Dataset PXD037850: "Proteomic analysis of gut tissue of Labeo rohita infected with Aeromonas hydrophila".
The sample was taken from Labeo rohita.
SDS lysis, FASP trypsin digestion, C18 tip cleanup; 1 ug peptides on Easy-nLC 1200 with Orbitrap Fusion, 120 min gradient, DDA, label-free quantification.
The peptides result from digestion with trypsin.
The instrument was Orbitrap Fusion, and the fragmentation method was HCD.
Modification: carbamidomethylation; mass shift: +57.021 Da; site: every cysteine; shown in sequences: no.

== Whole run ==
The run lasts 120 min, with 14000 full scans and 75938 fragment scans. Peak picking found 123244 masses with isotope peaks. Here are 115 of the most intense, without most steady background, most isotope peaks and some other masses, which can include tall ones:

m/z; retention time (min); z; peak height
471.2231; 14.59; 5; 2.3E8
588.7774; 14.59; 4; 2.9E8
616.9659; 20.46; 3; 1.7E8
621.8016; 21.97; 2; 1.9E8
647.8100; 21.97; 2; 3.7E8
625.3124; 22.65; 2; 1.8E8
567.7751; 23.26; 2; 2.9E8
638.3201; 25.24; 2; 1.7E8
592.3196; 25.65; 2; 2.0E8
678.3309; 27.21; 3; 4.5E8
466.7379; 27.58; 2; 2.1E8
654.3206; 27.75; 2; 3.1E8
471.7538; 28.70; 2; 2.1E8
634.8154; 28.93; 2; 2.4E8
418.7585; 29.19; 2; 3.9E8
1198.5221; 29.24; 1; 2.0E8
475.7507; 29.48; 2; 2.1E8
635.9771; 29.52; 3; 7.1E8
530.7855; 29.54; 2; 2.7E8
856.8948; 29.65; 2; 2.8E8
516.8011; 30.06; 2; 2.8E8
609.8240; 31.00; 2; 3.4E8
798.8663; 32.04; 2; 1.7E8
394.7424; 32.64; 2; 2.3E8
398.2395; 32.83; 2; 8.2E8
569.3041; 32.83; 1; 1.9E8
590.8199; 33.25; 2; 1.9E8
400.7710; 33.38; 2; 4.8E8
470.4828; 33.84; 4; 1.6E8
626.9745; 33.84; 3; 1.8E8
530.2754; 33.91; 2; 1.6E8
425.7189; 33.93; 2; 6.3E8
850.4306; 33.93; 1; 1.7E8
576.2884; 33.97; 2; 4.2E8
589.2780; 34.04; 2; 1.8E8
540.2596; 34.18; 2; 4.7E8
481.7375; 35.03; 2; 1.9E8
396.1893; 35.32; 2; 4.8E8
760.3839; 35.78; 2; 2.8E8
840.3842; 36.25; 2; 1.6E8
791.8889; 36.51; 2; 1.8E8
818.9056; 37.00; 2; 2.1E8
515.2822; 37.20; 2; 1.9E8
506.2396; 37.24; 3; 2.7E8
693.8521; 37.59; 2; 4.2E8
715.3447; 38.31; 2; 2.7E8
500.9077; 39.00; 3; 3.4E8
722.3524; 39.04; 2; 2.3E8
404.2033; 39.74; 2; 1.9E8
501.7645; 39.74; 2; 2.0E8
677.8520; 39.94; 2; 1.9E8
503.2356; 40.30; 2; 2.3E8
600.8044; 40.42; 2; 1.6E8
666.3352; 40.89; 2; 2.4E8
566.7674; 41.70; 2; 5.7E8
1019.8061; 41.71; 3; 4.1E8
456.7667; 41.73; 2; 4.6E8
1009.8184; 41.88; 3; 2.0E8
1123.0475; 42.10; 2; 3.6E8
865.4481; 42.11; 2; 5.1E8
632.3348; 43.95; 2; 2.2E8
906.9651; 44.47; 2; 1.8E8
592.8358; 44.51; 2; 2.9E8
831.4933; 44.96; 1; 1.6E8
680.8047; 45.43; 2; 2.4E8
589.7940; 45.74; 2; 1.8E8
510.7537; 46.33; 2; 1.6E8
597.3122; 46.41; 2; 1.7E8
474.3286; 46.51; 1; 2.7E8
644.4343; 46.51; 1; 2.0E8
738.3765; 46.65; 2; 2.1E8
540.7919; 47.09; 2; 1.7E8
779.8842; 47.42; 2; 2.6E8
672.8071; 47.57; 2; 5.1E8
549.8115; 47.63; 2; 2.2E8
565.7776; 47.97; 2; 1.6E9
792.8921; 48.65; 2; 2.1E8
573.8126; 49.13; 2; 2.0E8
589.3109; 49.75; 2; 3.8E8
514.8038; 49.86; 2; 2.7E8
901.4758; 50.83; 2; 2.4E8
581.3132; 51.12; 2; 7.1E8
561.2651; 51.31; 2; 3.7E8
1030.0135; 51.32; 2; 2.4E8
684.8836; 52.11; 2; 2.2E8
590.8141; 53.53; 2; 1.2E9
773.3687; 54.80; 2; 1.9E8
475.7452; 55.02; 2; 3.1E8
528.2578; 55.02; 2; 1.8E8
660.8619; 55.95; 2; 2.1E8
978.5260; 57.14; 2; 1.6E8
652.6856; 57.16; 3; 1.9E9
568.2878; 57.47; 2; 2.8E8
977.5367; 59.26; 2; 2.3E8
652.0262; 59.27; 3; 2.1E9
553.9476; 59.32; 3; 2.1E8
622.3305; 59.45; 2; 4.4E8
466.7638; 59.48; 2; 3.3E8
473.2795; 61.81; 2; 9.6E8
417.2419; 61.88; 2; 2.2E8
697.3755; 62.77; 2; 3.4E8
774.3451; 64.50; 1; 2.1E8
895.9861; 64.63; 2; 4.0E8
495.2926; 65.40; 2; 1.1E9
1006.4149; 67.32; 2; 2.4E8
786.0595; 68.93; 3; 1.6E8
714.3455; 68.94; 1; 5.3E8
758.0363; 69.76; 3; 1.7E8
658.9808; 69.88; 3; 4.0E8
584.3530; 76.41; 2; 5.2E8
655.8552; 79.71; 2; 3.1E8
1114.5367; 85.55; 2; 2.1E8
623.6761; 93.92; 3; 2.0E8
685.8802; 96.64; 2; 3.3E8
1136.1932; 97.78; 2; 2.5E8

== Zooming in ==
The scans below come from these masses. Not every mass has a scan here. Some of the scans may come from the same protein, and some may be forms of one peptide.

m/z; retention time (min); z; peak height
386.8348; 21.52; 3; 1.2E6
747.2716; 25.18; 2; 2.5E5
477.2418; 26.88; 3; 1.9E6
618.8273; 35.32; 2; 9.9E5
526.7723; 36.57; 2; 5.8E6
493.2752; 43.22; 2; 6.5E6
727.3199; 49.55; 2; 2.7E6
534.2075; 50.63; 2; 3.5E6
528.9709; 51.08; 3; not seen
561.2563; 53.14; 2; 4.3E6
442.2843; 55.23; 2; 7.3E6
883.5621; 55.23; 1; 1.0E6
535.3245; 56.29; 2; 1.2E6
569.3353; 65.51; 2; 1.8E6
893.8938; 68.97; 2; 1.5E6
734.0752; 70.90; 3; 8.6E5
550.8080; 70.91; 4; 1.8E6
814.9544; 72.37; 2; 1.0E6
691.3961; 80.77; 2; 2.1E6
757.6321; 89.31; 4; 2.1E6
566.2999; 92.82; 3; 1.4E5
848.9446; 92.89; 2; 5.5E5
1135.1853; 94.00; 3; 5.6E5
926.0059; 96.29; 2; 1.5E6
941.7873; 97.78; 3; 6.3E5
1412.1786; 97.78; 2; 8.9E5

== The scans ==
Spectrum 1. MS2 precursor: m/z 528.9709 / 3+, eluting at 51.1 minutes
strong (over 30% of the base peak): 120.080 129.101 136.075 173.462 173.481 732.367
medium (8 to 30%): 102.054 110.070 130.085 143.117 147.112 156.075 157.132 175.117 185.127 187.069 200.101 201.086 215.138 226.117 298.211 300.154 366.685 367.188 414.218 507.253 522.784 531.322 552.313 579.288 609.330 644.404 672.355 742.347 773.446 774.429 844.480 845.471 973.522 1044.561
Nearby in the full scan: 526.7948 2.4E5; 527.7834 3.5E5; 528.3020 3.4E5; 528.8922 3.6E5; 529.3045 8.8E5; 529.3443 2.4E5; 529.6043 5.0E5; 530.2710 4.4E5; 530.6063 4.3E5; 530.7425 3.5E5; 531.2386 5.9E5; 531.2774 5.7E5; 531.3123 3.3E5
Interpretation: LKDAIAEAELDLKR (prob. 99%)
Protein: Calcium uniporter protein (ROHU_019903, A0A498N0B1)
Assigned peaks:
- y1, 175.117
- y7, 844.480
- y9, 1044.561
- y6, 773.446
- y4, 531.322
- y5, 644.404
- immonium E, 102.054
- internal DAI, 300.154
- y8, 973.522
- y12++, 672.355
- y9++, 522.784
Further peaks fit a co-eluting peptide: AQIEHYIPQMTAGK (3+, m/z 529.60): y1 147.112, b2 200.101, y5 507.253, b5 579.288, y7 732.367, b6 742.347

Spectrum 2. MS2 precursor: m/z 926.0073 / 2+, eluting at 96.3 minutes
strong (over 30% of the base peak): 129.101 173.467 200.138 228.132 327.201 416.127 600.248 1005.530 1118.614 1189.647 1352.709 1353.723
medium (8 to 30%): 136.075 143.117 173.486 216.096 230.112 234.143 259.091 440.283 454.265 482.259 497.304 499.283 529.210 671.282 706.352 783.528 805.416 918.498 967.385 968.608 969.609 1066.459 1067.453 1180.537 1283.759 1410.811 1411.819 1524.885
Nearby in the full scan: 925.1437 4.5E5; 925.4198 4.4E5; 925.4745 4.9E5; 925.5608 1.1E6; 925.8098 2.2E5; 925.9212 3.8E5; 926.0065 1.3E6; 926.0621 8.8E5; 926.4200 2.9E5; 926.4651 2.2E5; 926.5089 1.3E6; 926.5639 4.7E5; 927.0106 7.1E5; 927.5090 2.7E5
Interpretation: GLTNLYALSLVNNMISK (prob. 99%)
Protein: Biglycan (ROHU_022977, A0A498LBF9)
Assigned peaks:
- internal LVN, 327.201
- y11, 1189.647
- y9, 1005.530
- y12 iso1, 1353.723
- y12, 1352.709
- y10, 1118.614
- y1-H2O, 129.101
- y7, 805.416
- y6, 706.352
- y2, 234.143
- b5, 499.283
- y8, 918.498
- b5-NH3, 482.259
- a2, 143.117
- immonium Y, 136.075

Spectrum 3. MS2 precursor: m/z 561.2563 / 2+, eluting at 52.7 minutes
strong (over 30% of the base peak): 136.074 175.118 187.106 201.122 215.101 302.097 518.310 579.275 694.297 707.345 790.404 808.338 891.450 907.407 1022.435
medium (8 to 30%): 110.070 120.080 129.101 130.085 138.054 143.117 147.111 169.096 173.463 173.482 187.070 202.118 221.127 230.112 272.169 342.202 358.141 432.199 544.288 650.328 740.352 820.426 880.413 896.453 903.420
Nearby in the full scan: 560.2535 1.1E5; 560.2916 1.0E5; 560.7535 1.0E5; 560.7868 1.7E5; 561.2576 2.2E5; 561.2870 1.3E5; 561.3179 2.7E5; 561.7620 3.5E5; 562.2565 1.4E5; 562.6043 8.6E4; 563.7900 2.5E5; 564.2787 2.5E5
Interpretation: VDVNDFCPR (prob. 99%)
Protein: Biglycan (ROHU_022977, A0A498LBF9)
Assigned peaks:
- y6, 808.338
- b2, 215.101
- y4, 579.275
- y7, 907.407
- a2, 187.106
- y1, 175.118
- y5, 694.297
- y8, 1022.435
- y2, 272.169
- immonium F, 120.080
- y3, 432.199
Further peaks fit a co-eluting peptide: ADDIGAEAFGR (2+, m/z 561.26): b2 187.070, b3 302.097, y6 650.328, y7 707.345, y8 820.426

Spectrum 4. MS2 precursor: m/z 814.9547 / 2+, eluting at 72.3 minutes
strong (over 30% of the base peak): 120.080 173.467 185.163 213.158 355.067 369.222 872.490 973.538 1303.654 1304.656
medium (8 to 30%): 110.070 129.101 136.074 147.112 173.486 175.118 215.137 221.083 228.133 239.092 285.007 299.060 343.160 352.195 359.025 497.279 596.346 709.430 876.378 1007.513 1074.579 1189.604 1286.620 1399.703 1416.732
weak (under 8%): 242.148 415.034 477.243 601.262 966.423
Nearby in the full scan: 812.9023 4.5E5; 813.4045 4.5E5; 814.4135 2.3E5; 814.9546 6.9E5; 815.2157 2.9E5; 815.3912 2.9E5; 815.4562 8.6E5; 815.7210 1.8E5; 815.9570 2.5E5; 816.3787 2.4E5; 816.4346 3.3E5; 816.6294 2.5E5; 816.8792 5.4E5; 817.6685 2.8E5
Interpretation: LVINDTTYLVQPPR (prob. 99%)
Protein: Calcium uniporter protein (ROHU_019903, A0A498N0B1)
Assigned peaks:
- y3, 369.222
- a2, 185.163
- b2, 213.158
- y11 iso1, 1304.656
- y11, 1303.654
- y7, 872.490
- y8, 973.538
- y10, 1189.604
- y4, 497.279
- y5, 596.346
- y9, 1074.579
- y12, 1416.732
- y6, 709.430
- immonium Y, 136.074
- y1, 175.118
- internal IN, 228.133
- internal IND, 343.160
- y11-NH3, 1286.620
- y3-NH3, 352.195
- y12-NH3, 1399.703

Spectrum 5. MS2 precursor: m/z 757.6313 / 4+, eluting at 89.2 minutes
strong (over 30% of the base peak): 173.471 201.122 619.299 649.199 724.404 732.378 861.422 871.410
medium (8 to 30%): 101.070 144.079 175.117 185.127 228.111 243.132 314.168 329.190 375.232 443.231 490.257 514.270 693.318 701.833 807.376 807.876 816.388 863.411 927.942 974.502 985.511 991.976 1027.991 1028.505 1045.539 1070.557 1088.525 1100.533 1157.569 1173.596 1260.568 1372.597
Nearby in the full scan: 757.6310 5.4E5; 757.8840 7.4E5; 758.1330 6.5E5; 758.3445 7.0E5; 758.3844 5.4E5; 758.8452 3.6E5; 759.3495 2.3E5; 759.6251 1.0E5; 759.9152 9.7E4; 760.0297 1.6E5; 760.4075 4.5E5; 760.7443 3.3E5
Interpretation: DLPDSLHELHLDNNQIQAIELEDLSR (prob. 90%)
Protein: Biglycan (ROHU_022977, A0A498LBF9)
Assigned peaks:
- y7, 861.422
- b15++, 871.410
- a2, 201.122
- y6, 732.378
- y5, 619.299
- y9, 1045.539
- y9-H2O++, 514.270
- y8, 974.502
- y10, 1173.596
- b16++, 927.942
- y4, 490.257
- b14++ iso1, 807.876
- b17++, 991.976
- b14++, 807.376
- internal AIE, 314.168
- immonium Q, 101.070
- y9-NH3, 1028.505
- internal EL, 243.132
- y3, 375.232
- internal AI, 185.127
- y1, 175.117
- b10, 1157.569

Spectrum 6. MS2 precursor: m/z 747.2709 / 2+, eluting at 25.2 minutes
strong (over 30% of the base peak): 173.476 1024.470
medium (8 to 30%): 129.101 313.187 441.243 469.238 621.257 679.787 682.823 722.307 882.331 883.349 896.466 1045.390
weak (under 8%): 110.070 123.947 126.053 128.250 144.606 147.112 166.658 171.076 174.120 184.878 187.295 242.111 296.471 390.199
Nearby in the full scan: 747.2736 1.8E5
Interpretation: GDEM[Oxidation]YCTACNEK (prob. 99%)
Protein: Four and a half LIM domains protein 1 (H4Q32_020840, A0ABQ8M1P4)
Assigned peaks:
- y7, 882.331
- y8, 1045.390
- y6, 722.307
- y1-H2O, 129.101
- y5, 621.257
- y3, 390.199
- y1, 147.112

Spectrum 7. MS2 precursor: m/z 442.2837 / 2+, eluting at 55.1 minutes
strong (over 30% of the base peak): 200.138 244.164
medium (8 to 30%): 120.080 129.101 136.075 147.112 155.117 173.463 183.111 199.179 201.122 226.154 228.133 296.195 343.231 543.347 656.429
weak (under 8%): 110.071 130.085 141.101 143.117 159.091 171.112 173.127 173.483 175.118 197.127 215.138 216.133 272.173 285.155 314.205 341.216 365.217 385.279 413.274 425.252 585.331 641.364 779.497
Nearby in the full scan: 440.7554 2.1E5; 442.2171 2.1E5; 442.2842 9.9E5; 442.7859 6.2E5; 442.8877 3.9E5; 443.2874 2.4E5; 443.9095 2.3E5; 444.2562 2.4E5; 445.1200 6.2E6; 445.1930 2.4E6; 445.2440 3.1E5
Interpretation: NLLTVVPK (prob. 99%)
Protein: Biglycan (ROHU_022977, A0A498LBF9)
Assigned peaks:
- a2, 200.138
- y2, 244.164
- internal VVP, 296.195
- y6, 656.429
- internal TV-H2O, 183.111
- y1, 147.112
- y5, 543.347
- y1-H2O, 129.101
- b2, 228.133
- y3, 343.231
- y2-H2O, 226.154
- internal TV, 201.122
- y1-NH3, 130.085
- internal VP, 197.127
- b3, 341.216
- internal LT, 215.138
- internal LTV, 314.205
- internal TV-CO, 173.127
- internal LTVV, 413.274

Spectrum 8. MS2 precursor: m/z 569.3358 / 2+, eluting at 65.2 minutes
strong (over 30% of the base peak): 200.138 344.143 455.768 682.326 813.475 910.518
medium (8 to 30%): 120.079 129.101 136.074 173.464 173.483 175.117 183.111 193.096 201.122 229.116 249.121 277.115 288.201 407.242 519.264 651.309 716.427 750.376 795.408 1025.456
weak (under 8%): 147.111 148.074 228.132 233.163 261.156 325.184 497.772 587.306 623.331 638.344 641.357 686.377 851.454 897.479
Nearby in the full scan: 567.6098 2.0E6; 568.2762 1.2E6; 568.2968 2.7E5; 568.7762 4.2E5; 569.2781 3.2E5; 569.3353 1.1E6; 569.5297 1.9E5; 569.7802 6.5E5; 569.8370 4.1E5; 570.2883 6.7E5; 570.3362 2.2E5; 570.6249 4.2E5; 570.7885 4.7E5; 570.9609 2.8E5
Interpretation: NLPPSLVELR (prob. 99%)
Protein: Biglycan (ROHU_022977, A0A498LBF9)
Assigned peaks:
- y8++, 455.768
- a2, 200.138
- y7, 813.475
- y7++, 407.242
- y1, 175.117
- y2, 288.201
- internal SL, 201.122
- internal SL-H2O, 183.111
- y6, 716.427
- b2, 228.132
- b3, 325.184
- internal PPSLVE, 623.331
Further peaks fit a co-eluting peptide: LDDLYGTWR (2+, m/z 569.78): b2 229.116, b3 344.143, y4 519.264, y5 682.326, y6 795.408, y8 1025.456

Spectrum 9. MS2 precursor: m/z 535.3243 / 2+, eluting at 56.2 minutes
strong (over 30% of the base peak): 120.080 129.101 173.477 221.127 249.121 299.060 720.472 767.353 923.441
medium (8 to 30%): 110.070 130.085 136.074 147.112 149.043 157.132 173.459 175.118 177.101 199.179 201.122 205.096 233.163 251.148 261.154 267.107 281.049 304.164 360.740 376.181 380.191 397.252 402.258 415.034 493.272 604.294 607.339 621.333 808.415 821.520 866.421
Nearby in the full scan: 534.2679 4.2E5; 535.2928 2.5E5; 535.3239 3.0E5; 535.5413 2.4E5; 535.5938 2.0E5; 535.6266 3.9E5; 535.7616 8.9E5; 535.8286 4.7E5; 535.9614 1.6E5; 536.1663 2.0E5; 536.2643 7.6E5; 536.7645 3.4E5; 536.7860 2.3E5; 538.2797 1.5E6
Interpretation: TFTPLLHLK (prob. 99%)
Protein: Biglycan (ROHU_022977, A0A498LBF9)
Assigned peaks:
- immonium F, 120.080
- a2, 221.127
- y6, 720.472
- y1-H2O, 129.101
- b2, 249.121
- y7, 821.520
- y1, 147.112
- immonium H, 110.070
- y6++, 360.740
- y1-NH3, 130.085
- internal LH, 251.148
- y7-H2O++, 402.258
- y3, 397.252
Further peaks fit a co-eluting peptide: FGVYDIDNK (2+, m/z 535.76): b2 205.096, y2 261.154, b3 304.164, y3 376.181, y6 767.353, y7 866.421, y8 923.441

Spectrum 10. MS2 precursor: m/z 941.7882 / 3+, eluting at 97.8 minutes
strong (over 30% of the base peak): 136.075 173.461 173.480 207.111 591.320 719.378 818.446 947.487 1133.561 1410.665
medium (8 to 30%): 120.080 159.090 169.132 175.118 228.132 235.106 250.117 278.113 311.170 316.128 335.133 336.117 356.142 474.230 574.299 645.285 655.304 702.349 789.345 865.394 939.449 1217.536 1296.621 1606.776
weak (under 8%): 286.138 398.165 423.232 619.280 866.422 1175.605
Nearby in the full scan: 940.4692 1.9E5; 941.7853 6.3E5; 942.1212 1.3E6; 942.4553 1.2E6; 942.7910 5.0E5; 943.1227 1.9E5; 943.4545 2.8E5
Interpretation: SFYN[Deamidated]GISLYGNPVNYWEVQPATFR (prob. 85%)
Protein: Biglycan (ROHU_022977, A0A498LBF9)
Assigned peaks:
- y5, 591.320
- y7, 818.446
- y8, 947.487
- y9, 1133.561
- immonium Y, 136.075
- y6, 719.378
- y11, 1410.665
- a2, 207.111
- y10, 1296.621
- immonium W, 159.090
- internal NPV, 311.170
- b2, 235.106
- b11, 1217.536
- internal PVNYWE, 789.345
- y6-NH3, 702.349
- y5-NH3, 574.299
- y13, 1606.776
- y1, 175.118
- internal NY, 278.113
- internal NY-CO, 250.117
- internal WE, 316.128
- b8-H2O, 865.394
- immonium F, 120.080
- internal VQ, 228.132
- internal YGN, 335.133
- internal YN[Deamidated]G, 336.117
- internal PVNY, 474.230
- internal N[Deamidated]GI, 286.138
- y3, 423.232
- b3, 398.165

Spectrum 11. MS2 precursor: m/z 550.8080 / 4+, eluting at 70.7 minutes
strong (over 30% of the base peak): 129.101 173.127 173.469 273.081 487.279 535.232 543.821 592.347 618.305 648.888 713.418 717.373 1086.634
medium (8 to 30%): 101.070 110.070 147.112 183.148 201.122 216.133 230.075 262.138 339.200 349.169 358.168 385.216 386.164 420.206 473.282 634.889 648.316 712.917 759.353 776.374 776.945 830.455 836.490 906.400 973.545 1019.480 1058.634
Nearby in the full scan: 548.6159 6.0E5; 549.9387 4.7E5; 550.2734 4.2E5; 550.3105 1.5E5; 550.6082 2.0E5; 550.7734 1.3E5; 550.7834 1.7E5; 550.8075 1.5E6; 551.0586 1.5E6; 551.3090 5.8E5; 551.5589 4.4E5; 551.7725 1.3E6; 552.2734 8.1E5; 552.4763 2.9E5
Interpretation: LRDPLQLHLPIQQIDASKD (prob. 99%)
Protein: Calcium uniporter protein (ROHU_019903, A0A498N0B1)
Assigned peaks:
- b9++, 543.821
- b11++, 648.888
- y5, 535.232
- b8++, 487.279
- b10++, 592.347
- b9, 1086.634
- b12++ iso1, 713.418
- b12++, 712.917
- internal SK, 216.133
- y6, 648.316
- immonium Q, 101.070
- b13++, 776.945
- y4, 420.206
- b7, 836.490
- y2, 262.138
- y3, 349.169
- immonium H, 110.070
- internal PLQ, 339.200
- b8, 973.545
- y7-NH3, 759.353
- y7, 776.374
- b3, 385.216
- a9, 1058.634

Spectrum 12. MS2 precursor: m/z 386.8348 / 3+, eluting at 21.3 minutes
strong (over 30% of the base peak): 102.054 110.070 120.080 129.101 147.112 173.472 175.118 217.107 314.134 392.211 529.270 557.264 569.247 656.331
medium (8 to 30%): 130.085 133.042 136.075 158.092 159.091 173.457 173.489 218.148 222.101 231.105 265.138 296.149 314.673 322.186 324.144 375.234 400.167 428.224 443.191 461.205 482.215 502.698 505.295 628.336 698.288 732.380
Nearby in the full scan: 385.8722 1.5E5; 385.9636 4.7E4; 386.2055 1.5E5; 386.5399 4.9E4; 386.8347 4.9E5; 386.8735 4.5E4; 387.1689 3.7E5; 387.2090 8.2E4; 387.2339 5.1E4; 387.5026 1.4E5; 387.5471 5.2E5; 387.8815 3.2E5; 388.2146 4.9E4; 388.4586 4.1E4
Interpretation: HWHESCFR (prob. 99%)
Protein: Four and a half LIM domains protein 1 (H4Q32_020840, A0ABQ8M1P4)
Assigned peaks:
- immonium H, 110.070
- y4, 569.247
- y1, 175.118
- immonium F, 120.080
- immonium E, 102.054
- b2, 324.144
- b3-H2O, 443.191
- y3, 482.215
- y2, 322.186
- y5, 698.288
- b3++, 231.105
- b3, 461.205
- y1-NH3, 158.092
- b3-H2O++, 222.101
- a2, 296.149
- immonium W, 159.091
- immonium C(cam), 133.042
- y7-NH3++, 502.698
Further peaks fit a co-eluting peptide: AAREEVLSSAK (3+, m/z 387.55): y1 147.112, y2 218.148, y4 392.211, b4 428.224, y5 505.295, b5 557.264, b6 656.331

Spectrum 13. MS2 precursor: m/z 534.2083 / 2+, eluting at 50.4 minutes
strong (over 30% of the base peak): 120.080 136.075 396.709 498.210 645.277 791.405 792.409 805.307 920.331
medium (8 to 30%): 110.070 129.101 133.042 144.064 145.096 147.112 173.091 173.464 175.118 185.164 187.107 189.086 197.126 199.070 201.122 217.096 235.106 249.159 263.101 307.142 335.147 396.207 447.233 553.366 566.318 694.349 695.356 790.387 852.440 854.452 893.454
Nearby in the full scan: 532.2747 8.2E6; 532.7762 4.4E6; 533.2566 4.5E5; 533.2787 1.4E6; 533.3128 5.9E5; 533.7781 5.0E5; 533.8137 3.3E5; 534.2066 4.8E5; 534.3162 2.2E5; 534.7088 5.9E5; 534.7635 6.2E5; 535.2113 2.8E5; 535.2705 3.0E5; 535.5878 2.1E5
Interpretation: FDCFYCR (prob. 99%)
Protein: Four and a half LIM domains protein 1 (H4Q32_020840, A0ABQ8M1P4)
Assigned peaks:
- immonium F, 120.080
- y5, 805.307
- y6, 920.331
- y3, 498.210
- y4, 645.277
- immonium Y, 136.075
- y1, 175.118
- a2, 235.106
- immonium C(cam), 133.042
- b2, 263.101
- y2, 335.147

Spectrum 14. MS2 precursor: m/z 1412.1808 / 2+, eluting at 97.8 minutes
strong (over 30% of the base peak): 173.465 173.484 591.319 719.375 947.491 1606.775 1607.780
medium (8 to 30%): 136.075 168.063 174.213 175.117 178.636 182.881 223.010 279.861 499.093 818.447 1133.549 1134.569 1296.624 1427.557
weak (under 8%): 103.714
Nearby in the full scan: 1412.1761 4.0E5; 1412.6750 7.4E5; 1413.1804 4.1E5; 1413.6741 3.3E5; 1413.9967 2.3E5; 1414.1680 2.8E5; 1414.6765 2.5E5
Interpretation: SFYNGISLYGNPVNYWEVQPATFR isolated at M+1 (prob. 35%); else SFYN[Deamidated]GISLYGNPVNYWEVQPATFR (prob. 35%); else SFYNGISLYGN[Deamidated]PVNYWEVQPATFR (prob. 10%); else SFYNGISLYGNPVN[Deamidated]YWEVQPATFR (prob. 5%)
Protein: Biglycan (ROHU_022977, A0A498LBF9)
Assigned peaks (top candidate):
- y5, 591.319
- y13 iso1, 1607.780
- y13, 1606.775
- y6, 719.375
- y8, 947.491
- y7, 818.447
- y10, 1296.624
- y1, 175.117
- immonium Y, 136.075

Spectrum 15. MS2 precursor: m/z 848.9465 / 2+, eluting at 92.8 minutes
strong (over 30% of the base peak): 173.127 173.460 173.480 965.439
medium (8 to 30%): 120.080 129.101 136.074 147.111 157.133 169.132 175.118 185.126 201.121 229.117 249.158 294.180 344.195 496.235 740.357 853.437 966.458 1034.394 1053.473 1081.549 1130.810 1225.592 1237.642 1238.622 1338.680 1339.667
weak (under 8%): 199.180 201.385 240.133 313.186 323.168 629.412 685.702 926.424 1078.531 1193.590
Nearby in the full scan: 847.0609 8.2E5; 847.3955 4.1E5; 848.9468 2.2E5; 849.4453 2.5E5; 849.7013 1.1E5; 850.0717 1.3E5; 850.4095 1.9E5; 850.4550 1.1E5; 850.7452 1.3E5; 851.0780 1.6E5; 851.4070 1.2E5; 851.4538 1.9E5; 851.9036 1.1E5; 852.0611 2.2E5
Interpretation: IASSTGVDILLMDSFK (prob. 99%)
Protein: Calcium uniporter protein (ROHU_019903, A0A498N0B1)
Assigned peaks:
- b2, 185.126
- y9, 1081.549
- immonium F, 120.080
- y11, 1237.642
- a2, 157.133
- y2, 294.180
- y6, 740.357
- y1, 147.111
- y7, 853.437
- y1-H2O, 129.101
- y4, 496.235
- y12, 1338.680

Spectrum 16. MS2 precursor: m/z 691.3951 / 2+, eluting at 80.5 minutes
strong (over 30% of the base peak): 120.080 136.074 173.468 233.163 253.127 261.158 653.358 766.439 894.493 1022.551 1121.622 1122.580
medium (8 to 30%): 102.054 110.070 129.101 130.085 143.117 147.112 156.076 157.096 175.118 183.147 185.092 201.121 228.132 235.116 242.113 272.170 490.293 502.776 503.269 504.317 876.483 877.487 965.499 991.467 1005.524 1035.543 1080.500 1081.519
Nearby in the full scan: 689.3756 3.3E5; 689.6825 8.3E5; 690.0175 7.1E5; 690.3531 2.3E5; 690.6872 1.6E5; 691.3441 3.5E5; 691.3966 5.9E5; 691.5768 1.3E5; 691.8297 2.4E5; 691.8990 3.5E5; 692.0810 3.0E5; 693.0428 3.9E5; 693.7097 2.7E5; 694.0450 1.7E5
Interpretation: FLVQQLYTTLR (prob. 99%)
Protein: Calcium uniporter protein (ROHU_019903, A0A498N0B1)
Assigned peaks:
- a2, 233.163
- b2, 261.158
- y8, 1022.551
- immonium F, 120.080
- y7, 894.493
- y9, 1121.622
- y5, 653.358
- y6, 766.439
- immonium Y, 136.074
- y4, 490.293
- y8-NH3, 1005.524
- internal VQ, 228.132
- y8-H2O++, 502.776
- y1, 175.118
- y7-H2O, 876.483
- y8-NH3++, 503.269

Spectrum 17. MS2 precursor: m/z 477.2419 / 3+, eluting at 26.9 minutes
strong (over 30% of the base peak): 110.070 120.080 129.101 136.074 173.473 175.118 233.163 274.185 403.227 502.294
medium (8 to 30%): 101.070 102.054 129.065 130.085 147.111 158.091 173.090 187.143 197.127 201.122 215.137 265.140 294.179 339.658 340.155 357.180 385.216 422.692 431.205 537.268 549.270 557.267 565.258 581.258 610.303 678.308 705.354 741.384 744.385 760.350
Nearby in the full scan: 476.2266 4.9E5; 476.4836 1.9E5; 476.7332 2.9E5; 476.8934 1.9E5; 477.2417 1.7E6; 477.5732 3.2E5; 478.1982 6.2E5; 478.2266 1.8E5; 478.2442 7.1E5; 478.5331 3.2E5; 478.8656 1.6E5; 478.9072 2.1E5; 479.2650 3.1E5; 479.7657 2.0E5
Interpretation: unassigned

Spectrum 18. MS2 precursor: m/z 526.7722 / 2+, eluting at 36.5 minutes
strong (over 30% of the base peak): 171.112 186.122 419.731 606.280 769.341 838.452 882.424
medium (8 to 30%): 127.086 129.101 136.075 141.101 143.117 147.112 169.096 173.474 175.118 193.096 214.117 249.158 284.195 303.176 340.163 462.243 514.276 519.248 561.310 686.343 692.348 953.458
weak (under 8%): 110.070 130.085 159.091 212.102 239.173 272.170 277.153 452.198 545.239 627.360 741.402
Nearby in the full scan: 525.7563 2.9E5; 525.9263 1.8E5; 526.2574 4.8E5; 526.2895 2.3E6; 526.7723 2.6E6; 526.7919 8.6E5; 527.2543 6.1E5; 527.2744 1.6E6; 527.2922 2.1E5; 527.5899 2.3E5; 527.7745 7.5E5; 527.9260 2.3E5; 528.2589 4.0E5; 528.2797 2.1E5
Interpretation: VAIYSTDGAR (prob. 99%)
Protein: Calcium uniporter protein (ROHU_019903, A0A498N0B1)
Assigned peaks:
- y7, 769.341
- y6, 606.280
- y8, 882.424
- b2, 171.112
- immonium Y, 136.075
- y3, 303.176
- a2, 143.117
- y9, 953.458
- internal IY-CO, 249.158
- y5, 519.248
- b3, 284.195
- y1, 175.118
- internal IY, 277.153

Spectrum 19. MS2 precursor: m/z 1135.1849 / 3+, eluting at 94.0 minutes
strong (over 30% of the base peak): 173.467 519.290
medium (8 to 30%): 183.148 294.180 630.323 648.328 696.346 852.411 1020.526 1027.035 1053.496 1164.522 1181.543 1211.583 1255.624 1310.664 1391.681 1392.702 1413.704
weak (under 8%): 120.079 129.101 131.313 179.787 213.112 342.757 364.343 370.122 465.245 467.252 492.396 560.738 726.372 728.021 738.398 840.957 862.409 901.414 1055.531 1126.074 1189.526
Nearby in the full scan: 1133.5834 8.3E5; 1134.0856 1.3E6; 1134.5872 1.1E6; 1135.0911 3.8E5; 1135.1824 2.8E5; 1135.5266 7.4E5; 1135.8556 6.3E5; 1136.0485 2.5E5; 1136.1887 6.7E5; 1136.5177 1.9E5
Interpretation: VAEGTFSGLGSMNCIEMGGNPIQNSGFEPGAFK (prob. 60%)
Protein: Biglycan (ROHU_022977, A0A498LBF9), if the peptide is right
Assigned peaks:
- y5, 519.290
- y10, 1053.496
- y13, 1391.681
- y11, 1181.543
- y11-NH3, 1164.522
- y2, 294.180
- y13++, 696.346
- y6-H2O, 630.323
- y8, 852.411
- y6, 648.328
- b9, 862.409
- immonium F, 120.079
- y1-H2O, 129.101

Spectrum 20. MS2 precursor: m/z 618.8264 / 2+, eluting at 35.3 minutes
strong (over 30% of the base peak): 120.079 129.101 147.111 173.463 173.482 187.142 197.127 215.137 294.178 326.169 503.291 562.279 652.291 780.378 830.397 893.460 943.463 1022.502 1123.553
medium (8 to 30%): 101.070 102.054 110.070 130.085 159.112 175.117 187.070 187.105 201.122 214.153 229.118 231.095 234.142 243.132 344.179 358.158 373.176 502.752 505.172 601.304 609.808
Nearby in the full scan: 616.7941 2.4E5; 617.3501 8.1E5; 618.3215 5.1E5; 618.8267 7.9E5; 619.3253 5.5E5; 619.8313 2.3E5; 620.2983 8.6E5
Interpretation: ITELKENDFK (prob. 99%)
Protein: Biglycan (ROHU_022977, A0A498LBF9)
Assigned peaks:
- y2, 294.178
- y1-H2O, 129.101
- y9++, 562.279
- y1, 147.111
- a2, 187.142
- y6, 780.378
- y8, 1022.502
- b2-H2O, 197.127
- y7, 893.460
- b2, 215.137
- b8, 943.463
- y5, 652.291
- b3-H2O, 326.169
- immonium F, 120.079
- y9, 1123.553
- y1-NH3, 130.085
- b3, 344.179
- y8-H2O++, 502.752
- internal TE, 231.095
- immonium E, 102.054
- internal EL, 243.132

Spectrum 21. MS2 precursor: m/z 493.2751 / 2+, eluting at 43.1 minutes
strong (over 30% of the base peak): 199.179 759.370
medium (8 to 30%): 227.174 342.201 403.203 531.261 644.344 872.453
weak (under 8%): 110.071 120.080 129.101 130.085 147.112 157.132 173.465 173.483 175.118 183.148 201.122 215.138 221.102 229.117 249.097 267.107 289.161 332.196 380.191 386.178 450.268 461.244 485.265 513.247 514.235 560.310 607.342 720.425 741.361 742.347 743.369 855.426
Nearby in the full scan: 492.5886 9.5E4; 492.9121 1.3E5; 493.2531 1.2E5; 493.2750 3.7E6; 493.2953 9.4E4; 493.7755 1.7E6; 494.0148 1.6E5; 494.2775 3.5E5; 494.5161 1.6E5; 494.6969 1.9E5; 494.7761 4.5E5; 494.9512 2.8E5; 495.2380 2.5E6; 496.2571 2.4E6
Interpretation: LLDLQNNR (prob. 99%)
Protein: Biglycan (ROHU_022977, A0A498LBF9)
Assigned peaks:
- y6, 759.370
- a2, 199.179
- y5, 644.344
- y4, 531.261
- y7, 872.453
- b3, 342.201
- b2, 227.174
- y3, 403.203
- y6-NH3, 742.347
- internal LD-CO, 201.122
- y1, 175.118
- y4-NH3, 514.235
- internal LD, 229.117
- y3-NH3, 386.178
- y2, 289.161
- y6++, 380.191
- y7-NH3, 855.426
- y6-H2O, 741.361
- y4-H2O, 513.247

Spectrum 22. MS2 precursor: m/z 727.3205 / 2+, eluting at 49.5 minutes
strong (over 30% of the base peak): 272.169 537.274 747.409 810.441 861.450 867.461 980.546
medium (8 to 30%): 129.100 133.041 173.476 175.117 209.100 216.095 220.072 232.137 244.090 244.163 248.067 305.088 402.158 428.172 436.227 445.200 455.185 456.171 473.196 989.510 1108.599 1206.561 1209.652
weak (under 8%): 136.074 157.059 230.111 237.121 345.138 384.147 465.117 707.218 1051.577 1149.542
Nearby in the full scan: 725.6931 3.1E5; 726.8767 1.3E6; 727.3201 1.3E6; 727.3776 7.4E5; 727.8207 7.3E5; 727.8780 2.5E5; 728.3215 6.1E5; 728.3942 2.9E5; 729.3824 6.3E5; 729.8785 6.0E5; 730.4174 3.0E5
Interpretation: CSGCQNPITGFGR (prob. 99%)
Protein: Four and a half LIM domains protein 1 (H4Q32_020840, A0ABQ8M1P4)
Assigned peaks:
- y7, 747.409
- y5, 537.274
- y8, 861.450
- y4, 436.227
- y11, 1206.561
- y9, 989.510
- y2, 232.137
- b3, 305.088
- b2, 248.067
- a1, 133.041
- y1, 175.117
- a2, 220.072
- y10, 1149.542
- b6, 707.218
- b4, 465.117

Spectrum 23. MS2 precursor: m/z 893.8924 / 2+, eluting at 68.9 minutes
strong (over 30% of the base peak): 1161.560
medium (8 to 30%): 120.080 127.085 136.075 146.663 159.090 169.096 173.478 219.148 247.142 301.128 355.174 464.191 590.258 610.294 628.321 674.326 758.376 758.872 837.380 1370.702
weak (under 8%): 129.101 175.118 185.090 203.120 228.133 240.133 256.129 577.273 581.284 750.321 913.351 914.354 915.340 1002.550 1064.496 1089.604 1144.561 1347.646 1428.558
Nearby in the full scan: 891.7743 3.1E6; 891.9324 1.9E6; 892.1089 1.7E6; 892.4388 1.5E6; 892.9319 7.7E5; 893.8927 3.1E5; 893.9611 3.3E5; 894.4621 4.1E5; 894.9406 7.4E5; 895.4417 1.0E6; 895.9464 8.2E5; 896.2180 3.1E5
Interpretation: FVINGDDIYCPDCAK (prob. 60%)
Protein: Four and a half LIM domains protein 1 (H4Q32_020840, A0ABQ8M1P4), if the peptide is right
Assigned peaks:
- a2, 219.148
- b2, 247.142
- y5, 590.258
- immonium F, 120.080
- immonium Y, 136.075
- b6-H2O, 628.321
- y7, 913.351
- y1-H2O, 129.101

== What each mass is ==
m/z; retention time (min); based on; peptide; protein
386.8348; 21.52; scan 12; HWHESCFR; Four and a half LIM domains protein 1 (A0ABQ8M1P4)
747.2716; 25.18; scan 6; GDEM[Oxidation]YCTACNEK; Four and a half LIM domains protein 1 (A0ABQ8M1P4)
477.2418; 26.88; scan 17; no label; -
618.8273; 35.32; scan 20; ITELKENDFK; Biglycan (A0A498LBF9)
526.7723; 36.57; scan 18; VAIYSTDGAR; Calcium uniporter protein (A0A498N0B1)
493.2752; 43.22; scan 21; LLDLQNNR; Biglycan (A0A498LBF9)
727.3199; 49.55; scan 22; CSGCQNPITGFGR; Four and a half LIM domains protein 1 (A0ABQ8M1P4)
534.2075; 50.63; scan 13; FDCFYCR; Four and a half LIM domains protein 1 (A0ABQ8M1P4)
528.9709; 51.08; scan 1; LKDAIAEAELDLKR; Calcium uniporter protein (A0A498N0B1)
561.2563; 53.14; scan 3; VDVNDFCPR; Biglycan (A0A498LBF9)
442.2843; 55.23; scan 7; NLLTVVPK; Biglycan (A0A498LBF9)
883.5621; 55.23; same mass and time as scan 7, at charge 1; NLLTVVPK; Biglycan (A0A498LBF9)
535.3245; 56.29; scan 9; TFTPLLHLK; Biglycan (A0A498LBF9)
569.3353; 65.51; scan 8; NLPPSLVELR; Biglycan (A0A498LBF9)
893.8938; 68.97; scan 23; FVINGDDIYCPDCAK (uncertain); Four and a half LIM domains protein 1 (A0ABQ8M1P4), if the peptide is right
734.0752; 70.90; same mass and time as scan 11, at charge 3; LRDPLQLHLPIQQIDASKD; Calcium uniporter protein (A0A498N0B1)
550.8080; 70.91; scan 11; LRDPLQLHLPIQQIDASKD; Calcium uniporter protein (A0A498N0B1)
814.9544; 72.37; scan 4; LVINDTTYLVQPPR; Calcium uniporter protein (A0A498N0B1)
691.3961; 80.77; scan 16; FLVQQLYTTLR; Calcium uniporter protein (A0A498N0B1)
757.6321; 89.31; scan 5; DLPDSLHELHLDNNQIQAIELEDLSR; Biglycan (A0A498LBF9)
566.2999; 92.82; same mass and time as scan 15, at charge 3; IASSTGVDILLMDSFK; Calcium uniporter protein (A0A498N0B1)
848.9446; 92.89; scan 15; IASSTGVDILLMDSFK; Calcium uniporter protein (A0A498N0B1)
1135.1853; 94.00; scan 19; VAEGTFSGLGSMNCIEMGGNPIQNSGFEPGAFK (uncertain); Biglycan (A0A498LBF9), if the peptide is right
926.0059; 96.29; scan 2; GLTNLYALSLVNNMISK; Biglycan (A0A498LBF9)
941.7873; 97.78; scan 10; SFYN[Deamidated]GISLYGNPVNYWEVQPATFR; Biglycan (A0A498LBF9)
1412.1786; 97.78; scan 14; SFYNGISLYGNPVNYWEVQPATFR isolated at M+1 (uncertain); Biglycan (A0A498LBF9)

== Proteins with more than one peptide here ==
- Scans 1, 4, 11, 15, 16 and 18: 6 peptides of Calcium uniporter protein (ROHU_019903, A0A498N0B1). These scans cover residues 69-108, 125-135 and 264-296 of its 296 residues.
- Scans 2, 3, 5, 7, 8, 9, 10, 14, 20 and 21: 9 peptides of Biglycan (ROHU_022977, A0A498LBF9). These scans cover residues 97-131, 136-144, 151-168, 229-254, 318-326 and 333-356 of its 371 residues. Scan 19 may belong here too.
- Scans 6, 12, 13 and 22: 4 peptides of Four and a half LIM domains protein 1 (H4Q32_020840, A0ABQ8M1P4). These scans cover residues 5-11, 60-67, 146-157 and 222-234 of its 281 residues. Scan 23 may belong here too.